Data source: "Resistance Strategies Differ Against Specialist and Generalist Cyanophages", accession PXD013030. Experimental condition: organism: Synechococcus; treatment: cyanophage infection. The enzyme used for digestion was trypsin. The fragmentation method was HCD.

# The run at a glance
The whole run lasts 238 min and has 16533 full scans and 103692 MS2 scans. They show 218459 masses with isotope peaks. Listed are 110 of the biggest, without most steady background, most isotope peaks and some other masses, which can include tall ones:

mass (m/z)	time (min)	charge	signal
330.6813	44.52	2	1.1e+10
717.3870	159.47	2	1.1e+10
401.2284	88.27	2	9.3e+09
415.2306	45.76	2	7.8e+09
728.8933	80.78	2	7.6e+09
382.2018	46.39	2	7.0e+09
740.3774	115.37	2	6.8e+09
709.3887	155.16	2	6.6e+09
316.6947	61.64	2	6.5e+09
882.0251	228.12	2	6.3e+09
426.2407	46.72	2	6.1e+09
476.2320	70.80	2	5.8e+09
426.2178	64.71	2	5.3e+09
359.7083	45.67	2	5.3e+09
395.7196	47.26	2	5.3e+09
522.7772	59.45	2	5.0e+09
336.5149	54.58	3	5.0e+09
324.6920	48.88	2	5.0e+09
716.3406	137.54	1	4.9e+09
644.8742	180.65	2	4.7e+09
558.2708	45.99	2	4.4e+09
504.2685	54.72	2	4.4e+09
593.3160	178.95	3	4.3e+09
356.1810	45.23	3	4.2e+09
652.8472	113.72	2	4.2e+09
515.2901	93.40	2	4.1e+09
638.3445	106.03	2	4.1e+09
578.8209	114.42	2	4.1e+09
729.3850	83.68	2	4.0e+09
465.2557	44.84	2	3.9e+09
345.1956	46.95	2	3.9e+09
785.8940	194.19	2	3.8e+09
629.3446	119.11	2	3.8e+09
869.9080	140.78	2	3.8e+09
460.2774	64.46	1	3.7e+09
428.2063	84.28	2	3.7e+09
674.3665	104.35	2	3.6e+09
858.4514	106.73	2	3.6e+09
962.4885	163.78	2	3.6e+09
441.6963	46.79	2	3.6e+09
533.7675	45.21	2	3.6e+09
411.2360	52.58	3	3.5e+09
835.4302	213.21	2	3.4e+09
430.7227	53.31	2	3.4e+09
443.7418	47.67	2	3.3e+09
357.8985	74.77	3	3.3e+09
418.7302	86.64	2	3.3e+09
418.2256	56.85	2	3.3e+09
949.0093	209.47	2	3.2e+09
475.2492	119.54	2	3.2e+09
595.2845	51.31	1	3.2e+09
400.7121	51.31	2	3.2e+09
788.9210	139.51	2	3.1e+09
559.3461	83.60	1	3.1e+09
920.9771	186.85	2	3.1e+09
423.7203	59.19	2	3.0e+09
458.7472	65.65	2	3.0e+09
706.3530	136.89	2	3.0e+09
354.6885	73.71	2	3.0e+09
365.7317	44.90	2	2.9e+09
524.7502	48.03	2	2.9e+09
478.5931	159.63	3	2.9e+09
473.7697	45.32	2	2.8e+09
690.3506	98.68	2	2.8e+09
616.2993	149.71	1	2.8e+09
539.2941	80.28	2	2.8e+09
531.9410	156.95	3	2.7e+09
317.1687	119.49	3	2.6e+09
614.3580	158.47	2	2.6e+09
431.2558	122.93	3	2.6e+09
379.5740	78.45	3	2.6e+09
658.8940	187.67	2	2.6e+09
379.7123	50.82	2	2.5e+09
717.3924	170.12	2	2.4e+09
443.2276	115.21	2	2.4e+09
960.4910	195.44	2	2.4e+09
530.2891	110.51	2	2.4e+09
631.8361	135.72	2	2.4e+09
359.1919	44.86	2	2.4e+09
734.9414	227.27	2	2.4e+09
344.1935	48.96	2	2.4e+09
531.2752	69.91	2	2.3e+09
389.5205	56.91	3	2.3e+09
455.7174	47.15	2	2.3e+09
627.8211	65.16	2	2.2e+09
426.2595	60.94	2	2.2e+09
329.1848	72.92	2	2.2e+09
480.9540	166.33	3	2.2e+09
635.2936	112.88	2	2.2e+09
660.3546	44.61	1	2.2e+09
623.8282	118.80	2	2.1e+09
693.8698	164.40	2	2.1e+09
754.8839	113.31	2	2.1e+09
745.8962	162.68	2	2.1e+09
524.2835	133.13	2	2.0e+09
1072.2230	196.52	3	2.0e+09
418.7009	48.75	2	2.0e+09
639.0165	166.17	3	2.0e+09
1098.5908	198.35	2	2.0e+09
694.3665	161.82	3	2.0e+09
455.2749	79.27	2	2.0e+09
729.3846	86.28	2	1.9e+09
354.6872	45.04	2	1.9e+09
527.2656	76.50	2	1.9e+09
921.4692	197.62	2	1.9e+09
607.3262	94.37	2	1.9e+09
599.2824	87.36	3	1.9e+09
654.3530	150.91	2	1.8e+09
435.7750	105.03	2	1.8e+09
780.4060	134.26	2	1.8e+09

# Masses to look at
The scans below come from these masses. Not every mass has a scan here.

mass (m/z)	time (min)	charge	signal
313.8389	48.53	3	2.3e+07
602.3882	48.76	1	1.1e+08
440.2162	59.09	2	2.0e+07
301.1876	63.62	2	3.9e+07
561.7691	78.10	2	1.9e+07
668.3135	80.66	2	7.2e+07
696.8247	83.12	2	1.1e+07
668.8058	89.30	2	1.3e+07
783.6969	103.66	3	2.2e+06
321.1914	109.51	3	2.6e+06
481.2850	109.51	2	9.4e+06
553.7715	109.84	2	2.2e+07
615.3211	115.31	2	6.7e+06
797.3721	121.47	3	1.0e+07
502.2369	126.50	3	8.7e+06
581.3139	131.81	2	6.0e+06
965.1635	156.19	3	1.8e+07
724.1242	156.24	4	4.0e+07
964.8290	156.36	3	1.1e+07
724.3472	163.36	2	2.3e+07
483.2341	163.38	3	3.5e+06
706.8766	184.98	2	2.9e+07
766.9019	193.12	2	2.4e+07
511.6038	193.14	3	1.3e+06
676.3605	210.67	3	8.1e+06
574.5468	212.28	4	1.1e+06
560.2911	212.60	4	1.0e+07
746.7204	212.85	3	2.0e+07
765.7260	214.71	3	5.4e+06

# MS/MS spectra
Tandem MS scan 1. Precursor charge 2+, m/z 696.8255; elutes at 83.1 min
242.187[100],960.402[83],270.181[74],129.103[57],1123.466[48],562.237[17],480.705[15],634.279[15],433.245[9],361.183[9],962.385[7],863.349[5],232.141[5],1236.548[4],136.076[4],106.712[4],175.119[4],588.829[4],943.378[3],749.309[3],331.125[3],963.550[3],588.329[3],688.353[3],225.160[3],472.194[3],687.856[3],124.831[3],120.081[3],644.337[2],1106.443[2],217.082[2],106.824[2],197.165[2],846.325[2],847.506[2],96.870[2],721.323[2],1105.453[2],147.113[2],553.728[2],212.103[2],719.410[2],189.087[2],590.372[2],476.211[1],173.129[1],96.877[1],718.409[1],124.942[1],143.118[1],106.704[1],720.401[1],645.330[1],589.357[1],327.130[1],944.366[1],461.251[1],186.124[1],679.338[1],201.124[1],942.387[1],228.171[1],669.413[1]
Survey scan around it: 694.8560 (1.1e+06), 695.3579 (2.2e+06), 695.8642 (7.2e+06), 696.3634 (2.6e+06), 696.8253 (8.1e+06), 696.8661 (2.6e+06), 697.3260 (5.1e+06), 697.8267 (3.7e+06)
Fragment assignments: 175.12: y1, 232.14: y2, 361.18: y3, 476.21: y4, 634.28: y6, 749.31: y7, 863.35: y8, 960.40: y9, 480.71: y9^2+, 1123.47: y10, 562.24: y10^2+, 1236.55: y11, 270.18: b2, 433.25: b3, 644.34: b5, 846.33: y8-17, 942.39: y9-18, 943.38: y9-17, 472.19: y9-17^2+, 1105.45: y10-18, 1106.44: y10-17, 553.73: y10-17^2+, 129.10: a1, 242.19: a2, 189.09: internal-TD-28, 212.10: internal-PN, 217.08: internal-TD, 327.13: internal-PND, 136.08: imm. Y
Peptide call: [Carbamidomethyl]-VLYPNDGTDEGR
Confidence in the match: fair, 75%

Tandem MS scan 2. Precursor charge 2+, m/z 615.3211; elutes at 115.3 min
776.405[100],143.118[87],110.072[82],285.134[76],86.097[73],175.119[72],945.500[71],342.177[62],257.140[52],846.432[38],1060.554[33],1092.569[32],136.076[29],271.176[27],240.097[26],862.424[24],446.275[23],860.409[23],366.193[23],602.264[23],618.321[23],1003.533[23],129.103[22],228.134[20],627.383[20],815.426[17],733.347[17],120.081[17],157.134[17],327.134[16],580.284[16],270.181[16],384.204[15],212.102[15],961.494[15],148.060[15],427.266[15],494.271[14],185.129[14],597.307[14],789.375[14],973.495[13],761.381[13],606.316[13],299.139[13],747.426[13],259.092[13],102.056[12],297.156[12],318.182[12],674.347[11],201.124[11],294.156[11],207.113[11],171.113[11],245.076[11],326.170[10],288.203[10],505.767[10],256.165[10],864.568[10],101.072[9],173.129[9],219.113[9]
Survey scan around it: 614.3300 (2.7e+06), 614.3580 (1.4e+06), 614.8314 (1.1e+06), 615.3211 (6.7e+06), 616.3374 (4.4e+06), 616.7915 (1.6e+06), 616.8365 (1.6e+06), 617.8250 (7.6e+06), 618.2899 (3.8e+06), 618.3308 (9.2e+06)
Fragment assignments: 175.12: y1, 288.20: y2, 446.28: y4, 618.32: y6, 733.35: y7, 846.43: y8, 945.50: y9, 1092.57: y10, 285.13: b2, 384.20: b3, 271.18: y2-17, 366.19: b3-18, 326.17: b6-18^2+, 257.14: a2, 606.32: parent-18^2+, 173.13: internal-SL-28, 201.12: internal-SL, 86.10: imm. L/I, 110.07: imm. H, 120.08: imm. F
Peptide call: HFVLDGDASLR
Confidence in the match: firm, 99%
Likely co-fragmented peptide: LGVVTSELEQR (2+), giving 171.11: b2, 270.18: b3, 674.35: y5, 761.38: y6, 862.42: y7, 961.49: y8

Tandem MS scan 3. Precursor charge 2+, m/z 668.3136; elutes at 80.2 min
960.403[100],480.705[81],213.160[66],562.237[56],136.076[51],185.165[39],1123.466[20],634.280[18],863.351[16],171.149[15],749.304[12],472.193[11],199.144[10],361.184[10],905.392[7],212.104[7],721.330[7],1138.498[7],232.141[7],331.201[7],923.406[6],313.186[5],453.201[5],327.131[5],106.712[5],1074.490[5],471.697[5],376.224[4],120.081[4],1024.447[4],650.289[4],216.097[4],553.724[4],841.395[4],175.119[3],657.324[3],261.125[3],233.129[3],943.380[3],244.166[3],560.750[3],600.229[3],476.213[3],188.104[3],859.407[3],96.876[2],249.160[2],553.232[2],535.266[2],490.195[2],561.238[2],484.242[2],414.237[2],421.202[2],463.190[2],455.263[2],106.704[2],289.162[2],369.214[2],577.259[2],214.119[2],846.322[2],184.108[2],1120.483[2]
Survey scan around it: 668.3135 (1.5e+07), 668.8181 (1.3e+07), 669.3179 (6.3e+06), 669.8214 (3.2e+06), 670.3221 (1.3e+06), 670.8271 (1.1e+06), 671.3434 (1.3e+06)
Fragment assignments: 175.12: y1, 232.14: y2, 361.18: y3, 476.21: y4, 577.26: y5, 634.28: y6, 749.30: y7, 863.35: y8, 960.40: y9, 480.71: y9^2+, 1123.47: y10, 562.24: y10^2+, 213.16: b2, 376.22: b3, 846.32: y8-17, 943.38: y9-17, 471.70: y9-18^2+, 472.19: y9-17^2+, 553.23: y10-18^2+, 553.72: y10-17^2+, 455.26: b4-18, 185.17: a2, 184.11: internal-PN-28, 212.10: internal-PN, 233.13: internal-YP-28, 261.13: internal-YP, 327.13: internal-PND, 490.20: internal-YPND, 600.23: internal-PNDGTD, 136.08: imm. Y
Peptide call: VLYPNDGTDEGR
Confidence in the match: firm, 99%

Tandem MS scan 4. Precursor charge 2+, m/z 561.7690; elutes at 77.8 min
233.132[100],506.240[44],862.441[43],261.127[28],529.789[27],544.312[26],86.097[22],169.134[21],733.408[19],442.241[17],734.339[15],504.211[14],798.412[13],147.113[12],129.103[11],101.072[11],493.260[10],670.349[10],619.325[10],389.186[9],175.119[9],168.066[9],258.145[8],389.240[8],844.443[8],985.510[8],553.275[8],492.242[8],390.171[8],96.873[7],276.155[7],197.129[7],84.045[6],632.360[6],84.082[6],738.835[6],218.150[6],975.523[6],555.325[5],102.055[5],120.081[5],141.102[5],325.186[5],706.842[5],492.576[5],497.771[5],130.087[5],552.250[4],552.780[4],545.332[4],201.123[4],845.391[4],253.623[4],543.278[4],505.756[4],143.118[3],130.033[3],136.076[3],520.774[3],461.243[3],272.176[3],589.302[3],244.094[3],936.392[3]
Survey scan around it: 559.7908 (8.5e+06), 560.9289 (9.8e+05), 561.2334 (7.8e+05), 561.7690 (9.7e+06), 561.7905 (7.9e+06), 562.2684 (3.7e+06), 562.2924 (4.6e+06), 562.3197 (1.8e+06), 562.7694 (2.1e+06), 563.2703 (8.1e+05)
Fragment assignments: 175.12: y1, 506.24: y4, 253.62: y4^2+, 619.33: y5, 261.13: b2, 389.19: b3, 504.21: b4, 442.24: y4-64, 555.33: y5-64, 670.35: y6-64, 798.41: y7-64, 845.39: y7-17, 197.13: b2-64, 325.19: b3-64, 233.13: a2, 84.05: imm. Q-17, 86.10: imm. L/I, 101.07: imm. Q
Peptide call: M[Oxidation]LQDIPSM[Oxidation]R
Confidence in the match: firm, 99%
Likely co-fragmented peptide: M[Oxidation]IETSGVIEK (2+), giving 147.11: y1, 276.16: y2, 389.24: y3, 390.17: b3, 545.33: y5, 632.36: y6, 733.41: y7, 734.34: b7

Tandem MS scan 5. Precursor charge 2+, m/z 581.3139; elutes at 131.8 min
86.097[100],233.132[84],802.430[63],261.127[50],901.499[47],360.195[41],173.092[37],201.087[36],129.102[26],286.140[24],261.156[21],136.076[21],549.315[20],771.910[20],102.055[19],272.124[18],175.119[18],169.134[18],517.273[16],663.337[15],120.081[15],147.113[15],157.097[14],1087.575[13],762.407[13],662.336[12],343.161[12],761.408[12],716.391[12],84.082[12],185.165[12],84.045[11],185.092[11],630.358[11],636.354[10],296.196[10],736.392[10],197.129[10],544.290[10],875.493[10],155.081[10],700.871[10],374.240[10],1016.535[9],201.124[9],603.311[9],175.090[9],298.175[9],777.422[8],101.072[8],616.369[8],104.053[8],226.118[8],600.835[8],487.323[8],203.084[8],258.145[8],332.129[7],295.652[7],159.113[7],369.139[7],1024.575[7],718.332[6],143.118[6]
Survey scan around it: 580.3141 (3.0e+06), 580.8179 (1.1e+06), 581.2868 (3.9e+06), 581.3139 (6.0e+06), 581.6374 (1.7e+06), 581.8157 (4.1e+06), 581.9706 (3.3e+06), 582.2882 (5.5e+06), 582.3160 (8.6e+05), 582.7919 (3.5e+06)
Fragment assignments: 147.11: y1, 261.16: y2, 374.24: y3, 487.32: y4, 616.37: y5, 802.43: y7, 901.50: y8, 261.13: b2, 360.20: b3, 129.10: y1-18, 197.13: b2-64, 296.20: b3-64, 233.13: a2, 549.32: parent-64^2+, 157.10: internal-VG, 286.14: internal-VGE, 84.05: imm. E-18, 84.08: imm. K-17, 86.10: imm. L/I, 102.06: imm. E, 104.05: imm. M
Peptide call: M[Oxidation]LVGEELLNK
Confidence in the match: firm, 99%

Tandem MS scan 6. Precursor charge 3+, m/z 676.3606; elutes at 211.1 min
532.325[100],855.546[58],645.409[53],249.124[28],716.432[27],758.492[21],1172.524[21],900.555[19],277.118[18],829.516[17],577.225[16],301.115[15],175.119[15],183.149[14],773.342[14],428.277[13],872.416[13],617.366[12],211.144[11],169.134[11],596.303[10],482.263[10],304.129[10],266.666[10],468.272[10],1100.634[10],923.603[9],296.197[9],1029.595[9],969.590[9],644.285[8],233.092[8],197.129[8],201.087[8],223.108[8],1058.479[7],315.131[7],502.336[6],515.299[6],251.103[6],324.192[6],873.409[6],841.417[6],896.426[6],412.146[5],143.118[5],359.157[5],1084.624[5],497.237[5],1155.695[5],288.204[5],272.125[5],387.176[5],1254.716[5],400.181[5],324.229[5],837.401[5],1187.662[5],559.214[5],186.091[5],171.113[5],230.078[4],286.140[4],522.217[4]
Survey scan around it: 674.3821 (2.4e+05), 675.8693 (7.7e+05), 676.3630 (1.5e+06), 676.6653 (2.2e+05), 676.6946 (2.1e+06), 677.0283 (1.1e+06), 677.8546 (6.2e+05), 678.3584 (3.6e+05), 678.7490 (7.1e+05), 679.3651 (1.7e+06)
Fragment assignments: 175.12: y1, 288.20: y2, 532.33: y4, 266.67: y4^2+, 645.41: y5, 758.49: y6, 855.55: y7, 428.28: y7^2+, 969.59: y8, 1084.62: y9, 1254.72: y11, 277.12: b2, 577.23: b5, 773.34: b7, 872.42: b8, 1058.48: b10, 1172.52: b11, 515.30: y4-17, 559.21: b5-18, 249.12: a2, 143.12: internal-VA-28, 169.13: internal-PV-28, 171.11: internal-VA, 183.15: internal-PI-28, 197.13: internal-PV, 211.14: internal-PI, 230.08: internal-DN, 286.14: internal-VAD, 296.20: internal-PVV, 301.12: internal-N[Deamidated]GQ, 324.23: internal-PII, 400.18: internal-VADN, 482.26: internal-PVVAD, 596.30: internal-PVVADN
Peptide call: FEN[Deamidated]GQPVVADNPIIPFIR
Confidence in the match: good, 95%

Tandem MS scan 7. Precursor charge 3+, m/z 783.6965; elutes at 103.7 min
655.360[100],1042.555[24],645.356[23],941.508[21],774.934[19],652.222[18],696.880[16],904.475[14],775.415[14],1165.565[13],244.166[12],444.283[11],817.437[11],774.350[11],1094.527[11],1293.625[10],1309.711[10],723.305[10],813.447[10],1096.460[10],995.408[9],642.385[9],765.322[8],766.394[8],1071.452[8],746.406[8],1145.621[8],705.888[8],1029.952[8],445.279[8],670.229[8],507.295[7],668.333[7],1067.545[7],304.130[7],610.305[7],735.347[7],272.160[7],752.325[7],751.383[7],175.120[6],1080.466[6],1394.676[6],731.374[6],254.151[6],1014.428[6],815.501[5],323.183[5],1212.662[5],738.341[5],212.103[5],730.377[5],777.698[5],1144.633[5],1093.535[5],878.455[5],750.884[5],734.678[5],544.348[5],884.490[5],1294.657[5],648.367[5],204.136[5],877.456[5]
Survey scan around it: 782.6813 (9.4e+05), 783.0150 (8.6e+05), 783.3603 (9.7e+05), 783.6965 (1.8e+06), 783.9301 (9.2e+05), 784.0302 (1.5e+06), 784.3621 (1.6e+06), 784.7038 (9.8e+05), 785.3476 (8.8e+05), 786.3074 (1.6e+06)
Fragment assignments: 645.36: y6, 323.18: y6^2+, 746.41: y7, 817.44: y8, 904.48: y9, 1067.55: y10, 668.33: y13^2+, 734.68: y20^3+, 738.34: b6, 1014.43: b8, 1071.45: b9, 777.70: parent-18^3+
Peptide call: FPYTTQM[Oxidation]EGPNYSATPEGKSK
Confidence in the match: good, 90%

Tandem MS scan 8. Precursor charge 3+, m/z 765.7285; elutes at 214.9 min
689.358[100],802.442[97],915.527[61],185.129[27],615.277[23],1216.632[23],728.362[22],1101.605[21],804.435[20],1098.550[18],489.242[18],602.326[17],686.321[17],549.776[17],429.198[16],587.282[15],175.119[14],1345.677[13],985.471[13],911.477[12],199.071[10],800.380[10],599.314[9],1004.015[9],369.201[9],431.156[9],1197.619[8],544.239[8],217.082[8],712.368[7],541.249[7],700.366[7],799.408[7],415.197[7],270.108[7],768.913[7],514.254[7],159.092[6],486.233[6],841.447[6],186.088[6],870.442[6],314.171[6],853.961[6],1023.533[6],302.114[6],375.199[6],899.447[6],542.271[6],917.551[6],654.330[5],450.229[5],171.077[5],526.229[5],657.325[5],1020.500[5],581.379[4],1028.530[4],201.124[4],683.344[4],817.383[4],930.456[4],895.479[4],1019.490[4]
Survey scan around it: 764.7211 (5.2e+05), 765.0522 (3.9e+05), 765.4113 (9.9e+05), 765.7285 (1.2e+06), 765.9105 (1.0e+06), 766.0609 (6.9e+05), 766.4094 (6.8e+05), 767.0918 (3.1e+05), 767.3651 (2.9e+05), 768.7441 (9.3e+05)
Fragment assignments: 542.27: y6, 686.32: y8, 799.41: y9, 870.44: y10, 985.47: y11, 800.38: b7, 899.45: b8, 450.23: b8^2+, 514.25: b9^2+, 1098.55: b10, 549.78: b10^2+, 1197.62: b11, 599.31: b11^2+
Peptide call: [Carbamidomethyl]-KADIDAEVQAVIDAIGSSHGGGK
Confidence in the match: speculative, 15%
Other contenders: K[Carbamidomethyl]ADIDAEVQAVIDAIGSSHGGGK [speculative, 10%]
Localization is not certain.

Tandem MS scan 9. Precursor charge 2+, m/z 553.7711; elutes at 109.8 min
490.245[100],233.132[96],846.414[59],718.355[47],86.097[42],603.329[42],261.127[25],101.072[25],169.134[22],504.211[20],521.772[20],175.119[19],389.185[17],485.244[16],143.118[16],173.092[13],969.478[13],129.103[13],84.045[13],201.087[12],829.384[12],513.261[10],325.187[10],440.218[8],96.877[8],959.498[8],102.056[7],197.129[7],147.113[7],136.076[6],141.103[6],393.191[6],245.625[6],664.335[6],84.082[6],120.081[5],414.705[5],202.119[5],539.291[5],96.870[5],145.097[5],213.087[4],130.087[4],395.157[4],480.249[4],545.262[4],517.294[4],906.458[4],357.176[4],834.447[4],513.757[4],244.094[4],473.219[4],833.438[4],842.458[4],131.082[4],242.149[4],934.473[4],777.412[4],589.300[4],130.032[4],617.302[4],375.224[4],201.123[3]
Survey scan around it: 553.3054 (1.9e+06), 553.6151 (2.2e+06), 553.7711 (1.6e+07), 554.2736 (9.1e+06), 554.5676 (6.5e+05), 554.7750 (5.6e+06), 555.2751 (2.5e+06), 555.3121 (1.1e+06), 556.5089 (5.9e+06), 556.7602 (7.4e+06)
Against scan 4, the neutral mass is about 16.00 Da lighter. Recurring here: that scan's b2, b3, b4 and y1. Moved by the same mass, divided by the ion's charge: that scan's y4 to 490.25, y4^2+ to 245.63, y5 to 603.33.
Fragment assignments: 175.12: y1, 393.19: y3, 490.25: y4, 245.63: y4^2+, 603.33: y5, 718.36: y6, 846.41: y7, 959.50: y8, 480.25: y8^2+, 261.13: b2, 389.19: b3, 504.21: b4, 617.30: b5, 473.22: y4-17, 829.38: y7-17, 414.71: y7-18^2+, 197.13: b2-64, 325.19: b3-64, 233.13: a2, 589.30: a5, 521.77: parent-64^2+, 545.26: parent-17^2+, 242.15: internal-LQ, 244.09: internal-QD, 357.18: internal-LQD, 84.05: imm. Q-17, 86.10: imm. L/I, 101.07: imm. Q
Peptide call: M[Oxidation]LQDIPSMR
Confidence in the match: firm, 99%

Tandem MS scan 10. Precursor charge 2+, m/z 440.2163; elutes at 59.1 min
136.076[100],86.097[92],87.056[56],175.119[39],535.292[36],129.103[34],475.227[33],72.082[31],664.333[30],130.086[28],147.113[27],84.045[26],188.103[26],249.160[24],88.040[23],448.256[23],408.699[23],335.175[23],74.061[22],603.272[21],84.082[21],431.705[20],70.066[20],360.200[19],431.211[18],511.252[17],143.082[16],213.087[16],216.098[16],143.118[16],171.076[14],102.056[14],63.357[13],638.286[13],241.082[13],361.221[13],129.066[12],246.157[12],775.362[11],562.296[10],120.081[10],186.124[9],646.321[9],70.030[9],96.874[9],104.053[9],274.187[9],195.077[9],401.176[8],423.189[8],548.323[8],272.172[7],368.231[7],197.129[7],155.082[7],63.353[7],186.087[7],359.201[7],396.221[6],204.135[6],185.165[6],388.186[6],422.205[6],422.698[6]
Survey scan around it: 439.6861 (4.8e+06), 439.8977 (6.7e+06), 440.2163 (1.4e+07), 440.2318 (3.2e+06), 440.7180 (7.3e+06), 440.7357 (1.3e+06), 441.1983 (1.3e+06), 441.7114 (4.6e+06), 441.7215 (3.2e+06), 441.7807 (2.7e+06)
Fragment assignments: 147.11: y1, 335.18: y3, 448.26: y4, 535.29: y5, 664.33: y6, 216.10: b2, 129.10: y1-18, 130.09: y1-17, 646.32: y6-18, 87.06: a1, 188.10: a2, 431.21: parent-18^2+, 431.71: parent-17^2+, 74.06: imm. T, 84.05: imm. E-18, 84.08: imm. K-17, 86.10: imm. L/I, 102.06: imm. E, 104.05: imm. M
Peptide call: NTESLGMK
Confidence in the match: good, 85%
Other contenders: YLEDSPR [speculative, 10%]
More than one peptide fits the precursor and some of the fragments.

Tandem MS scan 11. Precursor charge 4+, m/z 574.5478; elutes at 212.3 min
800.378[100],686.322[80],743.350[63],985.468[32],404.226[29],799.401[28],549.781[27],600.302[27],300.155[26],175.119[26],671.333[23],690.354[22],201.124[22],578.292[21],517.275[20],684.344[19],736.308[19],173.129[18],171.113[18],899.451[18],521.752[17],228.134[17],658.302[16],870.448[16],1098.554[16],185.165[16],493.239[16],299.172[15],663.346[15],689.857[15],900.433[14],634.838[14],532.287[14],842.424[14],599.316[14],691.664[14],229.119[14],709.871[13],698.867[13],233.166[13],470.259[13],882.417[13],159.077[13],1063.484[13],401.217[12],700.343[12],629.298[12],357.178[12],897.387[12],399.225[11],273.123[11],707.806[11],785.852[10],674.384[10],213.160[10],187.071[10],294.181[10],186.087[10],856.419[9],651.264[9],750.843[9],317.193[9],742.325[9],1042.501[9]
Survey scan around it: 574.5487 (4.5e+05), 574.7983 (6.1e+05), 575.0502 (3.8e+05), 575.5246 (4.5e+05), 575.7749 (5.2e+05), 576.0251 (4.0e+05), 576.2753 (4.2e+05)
Fragment assignments: 629.30: y7, 686.32: y8, 799.40: y9, 870.45: y10, 985.47: y11, 493.24: y11^2+, 634.84: y14^2+, 698.87: y15^2+, 600.30: b5, 671.33: b6, 800.38: b7, 899.45: b8, 1098.55: b10, 549.78: b10^2+, 599.32: b11^2+, 689.86: y15-18^2+, 690.35: y15-17^2+, 882.42: b8-17, 159.08: internal-AD-28, 171.11: internal-AV, 185.17: internal-VI-28, 187.07: internal-AD, 201.12: internal-DI-28, 213.16: internal-VI, 228.13: internal-VQ, 229.12: internal-DI, 299.17: internal-VQA, 300.16: internal-ADI, 357.18: internal-EVQ, 399.23: internal-AVID
Peptide call: [Carbamidomethyl]-KADIDAEVQAVIDAIGSSHGGGK
Confidence in the match: speculative, 30%
Other contenders: K[Carbamidomethyl]ADIDAEVQAVIDAIGSSHGGGK [speculative, 25%]; KADID[Carbamidomethyl]AEVQAVIDAIGSSHGGGK [speculative, 5%]; KAD[Carbamidomethyl]IDAEVQAVIDAIGSSHGGGK [speculative, 5%]
Localization is not certain.

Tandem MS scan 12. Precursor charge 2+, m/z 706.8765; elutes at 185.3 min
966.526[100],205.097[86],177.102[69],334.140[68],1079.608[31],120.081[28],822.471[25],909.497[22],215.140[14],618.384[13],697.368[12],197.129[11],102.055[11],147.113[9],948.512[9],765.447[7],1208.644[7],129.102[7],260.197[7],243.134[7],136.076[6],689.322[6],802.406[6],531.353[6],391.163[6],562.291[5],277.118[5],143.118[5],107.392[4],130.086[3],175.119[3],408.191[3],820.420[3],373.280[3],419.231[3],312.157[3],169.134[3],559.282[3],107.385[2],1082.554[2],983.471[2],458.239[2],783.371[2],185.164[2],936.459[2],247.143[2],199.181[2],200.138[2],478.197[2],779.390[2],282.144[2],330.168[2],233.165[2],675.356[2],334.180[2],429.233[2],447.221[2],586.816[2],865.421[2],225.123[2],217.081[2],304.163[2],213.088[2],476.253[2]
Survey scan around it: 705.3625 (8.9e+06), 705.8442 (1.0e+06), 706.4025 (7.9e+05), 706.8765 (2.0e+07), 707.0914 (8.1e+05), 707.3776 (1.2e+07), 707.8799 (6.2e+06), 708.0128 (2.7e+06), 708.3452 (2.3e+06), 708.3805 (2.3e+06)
Fragment assignments: 147.11: y1, 260.20: y2, 373.28: y3, 531.35: y5, 618.38: y6, 765.45: y7, 822.47: y8, 909.50: y9, 966.53: y10, 1079.61: y11, 1208.64: y12, 205.10: b2, 334.14: b3, 447.22: b4, 129.10: y1-18, 130.09: y1-17, 948.51: y10-18, 177.10: a2, 419.23: a4, 197.13: internal-TL-18, 215.14: internal-TL, 225.12: internal-EI-18, 243.13: internal-EI, 277.12: internal-FE, 102.06: imm. E, 120.08: imm. F
Peptide call: GFEIGSGFSGTLLK
Confidence in the match: firm, 99%

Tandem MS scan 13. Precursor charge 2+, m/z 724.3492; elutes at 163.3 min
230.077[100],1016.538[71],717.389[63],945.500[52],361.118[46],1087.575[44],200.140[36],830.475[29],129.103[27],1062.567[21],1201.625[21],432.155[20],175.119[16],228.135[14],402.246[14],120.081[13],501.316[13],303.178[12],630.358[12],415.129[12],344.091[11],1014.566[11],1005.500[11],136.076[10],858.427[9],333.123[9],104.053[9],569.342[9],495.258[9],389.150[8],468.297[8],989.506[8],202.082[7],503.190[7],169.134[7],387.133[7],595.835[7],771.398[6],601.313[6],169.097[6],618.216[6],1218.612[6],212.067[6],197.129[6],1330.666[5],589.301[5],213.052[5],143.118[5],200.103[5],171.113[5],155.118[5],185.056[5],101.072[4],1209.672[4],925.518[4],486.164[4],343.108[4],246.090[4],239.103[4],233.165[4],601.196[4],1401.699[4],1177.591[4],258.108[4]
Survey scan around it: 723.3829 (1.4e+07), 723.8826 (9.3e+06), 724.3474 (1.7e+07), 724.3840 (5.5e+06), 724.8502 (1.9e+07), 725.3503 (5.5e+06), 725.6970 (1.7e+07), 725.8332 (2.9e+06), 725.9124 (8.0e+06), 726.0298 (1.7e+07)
Fragment assignments: 175.12: y1, 303.18: y2, 402.25: y3, 501.32: y4, 630.36: y5, 717.39: y6, 830.48: y7, 945.50: y8, 1016.54: y9, 1087.58: y10, 1218.61: y11, 230.08: b2, 361.12: b3, 432.16: b4, 503.19: b5, 618.22: b6, 212.07: b2-18, 213.05: b2-17, 343.11: b3-18, 344.09: b3-17, 415.13: b4-17, 486.16: b5-17, 601.20: b6-17, 202.08: a2, 333.12: a3, 200.14: internal-VQ-28, 228.14: internal-VQ, 246.09: internal-NM, 258.11: internal-AAD, 389.15: internal-MAAD, 101.07: imm. Q, 104.05: imm. M
Peptide call: DNMAADISEVVQR
Confidence in the match: firm, 99%

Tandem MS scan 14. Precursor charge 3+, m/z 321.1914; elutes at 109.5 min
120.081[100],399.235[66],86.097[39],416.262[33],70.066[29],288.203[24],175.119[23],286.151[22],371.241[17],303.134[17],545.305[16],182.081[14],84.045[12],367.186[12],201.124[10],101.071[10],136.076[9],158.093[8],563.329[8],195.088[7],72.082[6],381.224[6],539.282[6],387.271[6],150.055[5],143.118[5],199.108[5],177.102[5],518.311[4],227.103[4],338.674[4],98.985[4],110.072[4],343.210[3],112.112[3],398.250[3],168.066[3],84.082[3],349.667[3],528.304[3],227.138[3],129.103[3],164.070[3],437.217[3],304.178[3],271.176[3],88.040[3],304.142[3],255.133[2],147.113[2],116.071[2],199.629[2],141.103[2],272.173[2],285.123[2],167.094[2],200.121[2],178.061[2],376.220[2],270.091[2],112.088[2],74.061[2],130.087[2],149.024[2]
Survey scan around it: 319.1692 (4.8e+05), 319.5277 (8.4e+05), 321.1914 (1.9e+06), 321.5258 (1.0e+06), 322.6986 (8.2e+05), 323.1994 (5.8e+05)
Fragment assignments: 175.12: y1, 288.20: y2, 416.26: y3, 563.33: y4, 286.15: b2, 399.24: b3, 200.12: b3^2+, 158.09: y1-17, 271.18: y2-17, 398.25: y3-18, 381.22: b3-18, 371.24: a3, 84.05: imm. E-18, 86.10: imm. L/I, 101.07: imm. Q, 112.09: imm. R-17, 120.08: imm. F
Peptide call: RELFQLR
Confidence in the match: firm, 99%

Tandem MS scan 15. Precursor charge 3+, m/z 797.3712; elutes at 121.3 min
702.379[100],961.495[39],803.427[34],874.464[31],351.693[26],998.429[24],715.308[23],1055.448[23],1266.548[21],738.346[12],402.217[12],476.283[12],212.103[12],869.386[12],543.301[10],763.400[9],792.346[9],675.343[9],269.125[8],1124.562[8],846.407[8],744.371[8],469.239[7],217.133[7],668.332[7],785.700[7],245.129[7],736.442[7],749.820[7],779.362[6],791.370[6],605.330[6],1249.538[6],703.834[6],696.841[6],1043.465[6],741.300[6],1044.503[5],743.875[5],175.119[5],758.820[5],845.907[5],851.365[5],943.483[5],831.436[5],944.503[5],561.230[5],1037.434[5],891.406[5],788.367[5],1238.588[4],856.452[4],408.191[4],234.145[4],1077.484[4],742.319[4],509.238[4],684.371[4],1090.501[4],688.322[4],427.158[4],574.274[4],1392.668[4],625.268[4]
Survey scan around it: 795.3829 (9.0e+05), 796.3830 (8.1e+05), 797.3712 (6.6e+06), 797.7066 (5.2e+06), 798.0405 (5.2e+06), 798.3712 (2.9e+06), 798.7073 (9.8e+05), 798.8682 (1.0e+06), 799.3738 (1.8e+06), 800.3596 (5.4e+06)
Fragment assignments: 234.15: y2, 476.28: y4, 605.33: y5, 702.38: y6, 351.69: y6^2+, 803.43: y7, 402.22: y7^2+, 874.46: y8, 961.50: y9, 1124.56: y10, 668.33: y12^2+, 1392.67: y13, 696.84: y13^2+, 245.13: b2, 408.19: b3, 509.24: b4, 738.35: b6, 869.39: b7, 998.43: b8, 1055.45: b9, 1266.55: b11, 684.37: y6-18, 856.45: y8-18, 943.48: y9-18, 688.32: y13-17^2+, 1037.43: b9-18, 217.13: a2, 791.37: parent-18^3+, 212.10: internal-PN, 269.13: internal-GPN, 469.24: internal-PEGK[Carbamidomethyl]
Peptide call: FPYTTQMEGPNYSATPEGK[Carbamidomethyl]SK
Confidence in the match: fair, 70%

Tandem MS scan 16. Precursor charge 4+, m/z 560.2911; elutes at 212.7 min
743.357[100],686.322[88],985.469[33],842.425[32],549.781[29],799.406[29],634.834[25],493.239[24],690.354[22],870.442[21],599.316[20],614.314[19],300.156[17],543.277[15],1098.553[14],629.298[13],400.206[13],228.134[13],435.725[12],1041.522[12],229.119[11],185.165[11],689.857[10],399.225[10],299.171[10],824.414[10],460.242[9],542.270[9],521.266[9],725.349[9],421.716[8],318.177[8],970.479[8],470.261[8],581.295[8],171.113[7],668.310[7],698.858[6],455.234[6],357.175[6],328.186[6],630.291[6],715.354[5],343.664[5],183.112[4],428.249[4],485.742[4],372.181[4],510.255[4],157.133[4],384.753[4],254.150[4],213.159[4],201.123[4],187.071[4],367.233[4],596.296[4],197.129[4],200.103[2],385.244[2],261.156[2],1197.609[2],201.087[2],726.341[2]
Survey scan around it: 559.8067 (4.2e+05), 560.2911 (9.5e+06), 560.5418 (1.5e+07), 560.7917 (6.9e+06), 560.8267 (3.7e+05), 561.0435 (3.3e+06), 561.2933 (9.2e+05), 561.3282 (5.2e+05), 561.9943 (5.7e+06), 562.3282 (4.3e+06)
Fragment assignments: 261.16: y3, 318.18: y4, 455.23: y5, 542.27: y6, 629.30: y7, 686.32: y8, 343.66: y8^2+, 799.41: y9, 400.21: y9^2+, 870.44: y10, 435.73: y10^2+, 985.47: y11, 493.24: y11^2+, 1098.55: y12, 549.78: y12^2+, 1197.61: y13, 599.32: y13^2+, 634.83: y14^2+, 698.86: y15^2+, 428.25: b4, 543.28: b5, 614.31: b6, 743.36: b7, 372.18: b7^2+, 842.43: b8, 421.72: b8^2+, 970.48: b9, 485.74: b9^2+, 1041.52: b10, 521.27: b10^2+, 668.31: y8-18, 689.86: y15-18^2+, 690.35: y15-17^2+, 183.11: b2-17, 725.35: b7-18, 824.41: b8-18, 171.11: internal-AV, 185.17: internal-VI-28, 187.07: internal-AD, 200.10: internal-QA, 201.09: internal-AE, 201.12: internal-DI-28, 213.16: internal-VI, 228.13: internal-VQ, 229.12: internal-DI, 299.17: internal-VQA, 300.16: internal-ADI, 328.19: internal-VID, 357.18: internal-EVQ, 399.23: internal-AVID
Peptide call: KADIDAEVQAVIDAIGSSHGGGK
Confidence in the match: firm, 99%

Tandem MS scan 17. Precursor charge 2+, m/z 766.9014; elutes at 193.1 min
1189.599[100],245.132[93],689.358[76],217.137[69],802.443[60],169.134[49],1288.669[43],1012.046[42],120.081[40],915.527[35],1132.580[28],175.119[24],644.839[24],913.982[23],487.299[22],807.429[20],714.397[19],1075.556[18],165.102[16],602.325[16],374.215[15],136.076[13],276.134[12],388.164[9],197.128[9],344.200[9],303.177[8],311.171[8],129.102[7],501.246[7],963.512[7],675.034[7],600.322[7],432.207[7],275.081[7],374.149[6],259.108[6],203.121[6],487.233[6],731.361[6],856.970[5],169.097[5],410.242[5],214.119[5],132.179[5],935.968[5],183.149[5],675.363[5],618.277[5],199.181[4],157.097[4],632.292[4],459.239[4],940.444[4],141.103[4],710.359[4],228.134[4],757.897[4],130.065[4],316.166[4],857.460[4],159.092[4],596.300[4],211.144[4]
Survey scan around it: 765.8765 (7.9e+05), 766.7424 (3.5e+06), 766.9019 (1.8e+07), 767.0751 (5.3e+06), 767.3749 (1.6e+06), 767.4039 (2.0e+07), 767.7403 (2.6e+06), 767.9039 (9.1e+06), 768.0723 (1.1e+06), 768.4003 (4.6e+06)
Fragment assignments: 175.12: y1, 303.18: y2, 374.22: y3, 487.30: y4, 602.33: y5, 689.36: y6, 802.44: y7, 915.53: y8, 1075.56: y9, 1132.58: y10, 1189.60: y11, 1288.67: y12, 644.84: y12^2+, 710.36: y13^2+, 245.13: b2, 344.20: b3, 618.28: b6, 731.36: b7, 217.14: a2, 757.90: parent-18^2+, 129.10: internal-VG-28, 157.10: internal-VG, 214.12: internal-VGG, 275.08: internal-GGC[Carbamidomethyl], 374.15: internal-VGGC[Carbamidomethyl], 388.16: internal-GGC[Carbamidomethyl]L
Peptide call: LMVGGC[Carbamidomethyl]LLSDLAQR
Confidence in the match: firm, 99%

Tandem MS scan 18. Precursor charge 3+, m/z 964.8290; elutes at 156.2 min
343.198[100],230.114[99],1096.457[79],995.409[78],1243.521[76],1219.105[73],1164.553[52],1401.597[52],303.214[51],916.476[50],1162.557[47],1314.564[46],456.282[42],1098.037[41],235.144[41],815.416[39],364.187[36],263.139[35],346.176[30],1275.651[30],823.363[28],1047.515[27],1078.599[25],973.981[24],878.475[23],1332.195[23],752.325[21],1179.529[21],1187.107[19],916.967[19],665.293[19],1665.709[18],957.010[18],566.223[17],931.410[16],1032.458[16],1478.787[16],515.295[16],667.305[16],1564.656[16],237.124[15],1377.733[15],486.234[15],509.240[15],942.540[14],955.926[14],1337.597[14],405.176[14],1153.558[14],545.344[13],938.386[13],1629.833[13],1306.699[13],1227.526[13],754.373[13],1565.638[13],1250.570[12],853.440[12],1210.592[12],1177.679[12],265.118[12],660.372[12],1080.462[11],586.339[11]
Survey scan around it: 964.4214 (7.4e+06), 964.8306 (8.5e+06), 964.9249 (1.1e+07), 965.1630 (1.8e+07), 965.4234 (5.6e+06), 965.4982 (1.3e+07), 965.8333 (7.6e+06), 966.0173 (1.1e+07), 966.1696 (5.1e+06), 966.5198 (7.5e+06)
Fragment assignments: 303.21: y2, 515.30: y4, 586.34: y5, 942.54: y8, 1629.83: y14, 815.42: y14^2+, 916.48: y16^2+, 973.98: y17^2+, 1047.52: y18^2+, 1098.04: y19^2+, 1162.56: y20^2+, 1219.11: y21^2+, 1275.65: y22^2+, 1332.20: y23^2+, 230.11: b2, 343.20: b3, 456.28: b4, 1153.56: y20-18^2+, 1187.11: y21-64^2+, 1210.59: y21-17^2+
Peptide call: TQLILETFDTTPQM[Oxidation]TVDVEKAPDKR
Confidence in the match: firm, 99%
Likely co-fragmented peptide: YVTYSAFTGDASVM[Oxidation]EDR (2+), giving 263.14: b2, 364.19: b3, 566.22: y4, 665.29: y5, 752.33: y6, 823.36: y7, 938.39: y8, 995.41: y9, 1096.46: y10, 1243.52: y11, 1314.56: y12, 1401.60: y13, 1564.66: y14, 1665.71: y15

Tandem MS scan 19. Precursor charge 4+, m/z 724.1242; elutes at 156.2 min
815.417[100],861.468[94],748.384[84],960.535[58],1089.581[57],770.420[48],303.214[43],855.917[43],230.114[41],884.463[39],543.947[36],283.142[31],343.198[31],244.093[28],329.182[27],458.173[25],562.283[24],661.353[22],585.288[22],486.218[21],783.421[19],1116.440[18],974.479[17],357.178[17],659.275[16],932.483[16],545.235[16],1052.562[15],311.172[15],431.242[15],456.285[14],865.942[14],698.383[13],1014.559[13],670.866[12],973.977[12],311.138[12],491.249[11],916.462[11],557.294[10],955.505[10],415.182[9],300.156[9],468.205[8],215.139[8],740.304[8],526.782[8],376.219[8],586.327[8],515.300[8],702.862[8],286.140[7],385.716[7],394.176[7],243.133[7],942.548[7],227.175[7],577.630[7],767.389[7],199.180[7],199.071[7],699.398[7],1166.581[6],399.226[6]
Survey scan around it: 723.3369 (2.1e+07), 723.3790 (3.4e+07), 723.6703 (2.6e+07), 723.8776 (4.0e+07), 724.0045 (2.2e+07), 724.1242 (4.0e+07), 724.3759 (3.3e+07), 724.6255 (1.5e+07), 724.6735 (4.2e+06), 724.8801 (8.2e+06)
Fragment assignments: 303.21: y2, 586.33: y5, 702.86: y12^2+, 815.42: y14^2+, 543.95: y14^3+, 865.94: y15^2+, 577.63: y15^3+, 916.46: y16^2+, 973.98: y17^2+, 230.11: b2, 343.20: b3, 456.29: b4, 670.87: y12-64^2+, 783.42: y14-64^2+, 884.46: y16-64^2+, 300.16: internal-TTP, 311.17: internal-EKA-18, 329.18: internal-EKA, 415.18: internal-DTTP, 491.25: internal-LETF, 974.48: y17^2+ isotope
Peptide call: TQLILETFDTTPQM[Oxidation]TVDVEKAPDKR at M+1
Confidence in the match: firm, 98%

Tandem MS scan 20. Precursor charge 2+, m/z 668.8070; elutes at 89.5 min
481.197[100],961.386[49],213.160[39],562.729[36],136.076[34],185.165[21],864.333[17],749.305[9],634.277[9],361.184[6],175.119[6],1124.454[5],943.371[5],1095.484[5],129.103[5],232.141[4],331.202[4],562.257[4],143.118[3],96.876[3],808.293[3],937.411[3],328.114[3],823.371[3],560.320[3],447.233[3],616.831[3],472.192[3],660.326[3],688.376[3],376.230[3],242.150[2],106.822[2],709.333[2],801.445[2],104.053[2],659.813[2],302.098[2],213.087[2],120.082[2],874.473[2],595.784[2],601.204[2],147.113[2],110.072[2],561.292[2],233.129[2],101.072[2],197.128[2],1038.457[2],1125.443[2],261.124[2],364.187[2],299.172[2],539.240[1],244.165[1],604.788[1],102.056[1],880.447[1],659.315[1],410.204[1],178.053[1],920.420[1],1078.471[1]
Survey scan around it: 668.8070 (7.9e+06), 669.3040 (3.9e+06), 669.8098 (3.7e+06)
Compared with scan 3, this peptide measures about 0.99 Da heavier. The peaks in common include that scan's b2, y1, y2, y3, y6 and y7. Moved by the same mass, divided by the ion's charge: that scan's y8 to 864.33, y9 to 961.39, y9^2+ to 481.20, y10 to 1124.45, y10^2+ to 562.73.
Fragment assignments: 175.12: y1, 232.14: y2, 361.18: y3, 634.28: y6, 749.31: y7, 864.33: y8, 961.39: y9, 481.20: y9^2+, 1124.45: y10, 562.73: y10^2+, 213.16: b2, 943.37: y9-18, 472.19: y9-18^2+, 185.17: a2, 213.09: internal-PN[Deamidated], 233.13: internal-YP-28, 261.12: internal-YP, 302.10: internal-DEG, 328.11: internal-PN[Deamidated]D, 102.06: imm. E, 136.08: imm. Y
Peptide call: VLYPN[Deamidated]DGTDEGR
Confidence in the match: firm, 99%

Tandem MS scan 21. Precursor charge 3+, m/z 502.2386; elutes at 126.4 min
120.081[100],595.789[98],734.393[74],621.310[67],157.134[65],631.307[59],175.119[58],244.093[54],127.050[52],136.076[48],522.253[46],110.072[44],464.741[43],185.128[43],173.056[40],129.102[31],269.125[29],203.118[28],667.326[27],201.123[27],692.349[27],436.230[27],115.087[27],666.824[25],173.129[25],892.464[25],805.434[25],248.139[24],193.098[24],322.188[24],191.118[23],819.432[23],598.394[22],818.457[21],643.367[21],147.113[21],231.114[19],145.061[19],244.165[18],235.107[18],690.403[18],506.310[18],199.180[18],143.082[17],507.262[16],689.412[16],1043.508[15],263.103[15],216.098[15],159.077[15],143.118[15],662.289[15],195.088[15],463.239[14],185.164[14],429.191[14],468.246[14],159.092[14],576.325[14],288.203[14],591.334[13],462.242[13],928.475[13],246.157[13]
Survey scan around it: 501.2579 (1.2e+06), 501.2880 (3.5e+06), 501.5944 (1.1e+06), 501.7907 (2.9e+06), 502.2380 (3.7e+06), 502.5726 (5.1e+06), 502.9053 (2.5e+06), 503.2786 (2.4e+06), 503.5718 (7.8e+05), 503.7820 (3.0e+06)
Fragment assignments: 175.12: y1, 246.16: y2, 507.26: y4, 621.31: y5, 734.39: y6, 436.23: y7^2+, 928.48: y8, 464.74: y8^2+, 1043.51: y9, 522.25: y9^2+, 595.79: y10^2+, 631.31: y11^2+, 666.82: y12^2+, 173.06: b2, 244.09: b3, 145.06: a2, 216.10: a3, 115.09: internal-AA-28, 143.08: internal-AA, 195.09: internal-GH, 235.11: internal-FD-28, 263.10: internal-FD, 110.07: imm. H, 120.08: imm. F, 667.33: y12^2+ isotope
Peptide call: GDAAFDGHLNFNAR
Confidence in the match: firm, 99%

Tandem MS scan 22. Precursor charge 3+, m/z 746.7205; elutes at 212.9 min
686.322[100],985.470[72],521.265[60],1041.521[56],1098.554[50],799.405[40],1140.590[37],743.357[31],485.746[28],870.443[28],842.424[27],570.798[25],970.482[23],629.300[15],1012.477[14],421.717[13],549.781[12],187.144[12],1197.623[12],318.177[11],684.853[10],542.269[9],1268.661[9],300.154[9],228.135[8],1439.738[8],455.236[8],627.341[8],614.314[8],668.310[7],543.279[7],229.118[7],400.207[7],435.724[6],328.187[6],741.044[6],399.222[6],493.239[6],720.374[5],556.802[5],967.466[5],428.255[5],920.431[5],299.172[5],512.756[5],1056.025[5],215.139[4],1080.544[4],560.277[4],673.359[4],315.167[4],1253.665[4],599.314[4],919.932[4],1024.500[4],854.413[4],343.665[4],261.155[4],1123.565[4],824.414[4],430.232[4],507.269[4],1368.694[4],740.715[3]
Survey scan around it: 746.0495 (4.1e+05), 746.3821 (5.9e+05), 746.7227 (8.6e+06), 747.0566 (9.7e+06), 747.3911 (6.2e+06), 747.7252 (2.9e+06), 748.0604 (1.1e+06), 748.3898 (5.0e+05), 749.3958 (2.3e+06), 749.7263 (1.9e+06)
Same neutral mass as scan 16, at another charge and at about the same time. Recurring here: scan 16's y10, y10^2+, y11, y11^2+, y12, y12^2+, y13 and y13^2+.
Fragment assignments: 261.16: y3, 318.18: y4, 455.24: y5, 542.27: y6, 629.30: y7, 686.32: y8, 343.67: y8^2+, 799.41: y9, 400.21: y9^2+, 870.44: y10, 435.72: y10^2+, 985.47: y11, 493.24: y11^2+, 1098.55: y12, 549.78: y12^2+, 1197.62: y13, 599.31: y13^2+, 1268.66: y14, 315.17: b3, 428.26: b4, 543.28: b5, 614.31: b6, 743.36: b7, 842.42: b8, 421.72: b8^2+, 970.48: b9, 485.75: b9^2+, 1041.52: b10, 521.27: b10^2+, 1140.59: b11, 570.80: b11^2+, 1253.67: b12, 627.34: b12^2+, 1368.69: b13, 684.85: b13^2+, 1439.74: b14, 720.37: b14^2+, 668.31: y8-18, 967.47: y11-18, 1080.54: y12-18, 824.41: b8-18, 1024.50: b10-17, 512.76: b10-17^2+, 1123.57: b11-17, 740.72: parent-18^3+, 741.04: parent-17^3+, 228.14: internal-VQ, 229.12: internal-DI, 299.17: internal-VQA, 300.15: internal-ADI, 328.19: internal-VID, 399.22: internal-AVID
Peptide call: KADIDAEVQAVIDAIGSSHGGGK
Confidence in the match: firm, 99%

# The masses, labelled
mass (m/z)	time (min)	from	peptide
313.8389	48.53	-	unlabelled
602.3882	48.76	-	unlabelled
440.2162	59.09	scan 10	NTESLGMK
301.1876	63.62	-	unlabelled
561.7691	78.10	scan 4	M[Oxidation]LQDIPSM[Oxidation]R
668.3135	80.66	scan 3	VLYPNDGTDEGR
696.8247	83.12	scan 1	[Carbamidomethyl]-VLYPNDGTDEGR (uncertain)
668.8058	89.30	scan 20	VLYPN[Deamidated]DGTDEGR
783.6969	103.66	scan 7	FPYTTQM[Oxidation]EGPNYSATPEGKSK
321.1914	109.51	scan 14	RELFQLR
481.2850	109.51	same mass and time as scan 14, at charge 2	RELFQLR
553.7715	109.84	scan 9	M[Oxidation]LQDIPSMR
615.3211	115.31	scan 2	HFVLDGDASLR
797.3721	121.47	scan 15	FPYTTQMEGPNYSATPEGK[Carbamidomethyl]SK (uncertain)
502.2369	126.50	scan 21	GDAAFDGHLNFNAR
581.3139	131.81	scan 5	M[Oxidation]LVGEELLNK
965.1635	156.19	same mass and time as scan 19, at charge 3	TQLILETFDTTPQM[Oxidation]TVDVEKAPDKR at M+1
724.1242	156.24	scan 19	TQLILETFDTTPQM[Oxidation]TVDVEKAPDKR at M+1
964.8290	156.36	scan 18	TQLILETFDTTPQM[Oxidation]TVDVEKAPDKR
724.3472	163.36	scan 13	DNMAADISEVVQR
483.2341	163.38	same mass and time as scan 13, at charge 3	DNMAADISEVVQR
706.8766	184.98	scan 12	GFEIGSGFSGTLLK
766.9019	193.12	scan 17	LMVGGC[Carbamidomethyl]LLSDLAQR
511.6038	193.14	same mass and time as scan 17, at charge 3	LMVGGC[Carbamidomethyl]LLSDLAQR
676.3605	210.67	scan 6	FEN[Deamidated]GQPVVADNPIIPFIR
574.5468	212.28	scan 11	[Carbamidomethyl]-KADIDAEVQAVIDAIGSSHGGGK (only a guess)
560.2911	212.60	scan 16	KADIDAEVQAVIDAIGSSHGGGK
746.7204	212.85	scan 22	KADIDAEVQAVIDAIGSSHGGGK
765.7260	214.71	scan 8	[Carbamidomethyl]-KADIDAEVQAVIDAIGSSHGGGK (only a guess)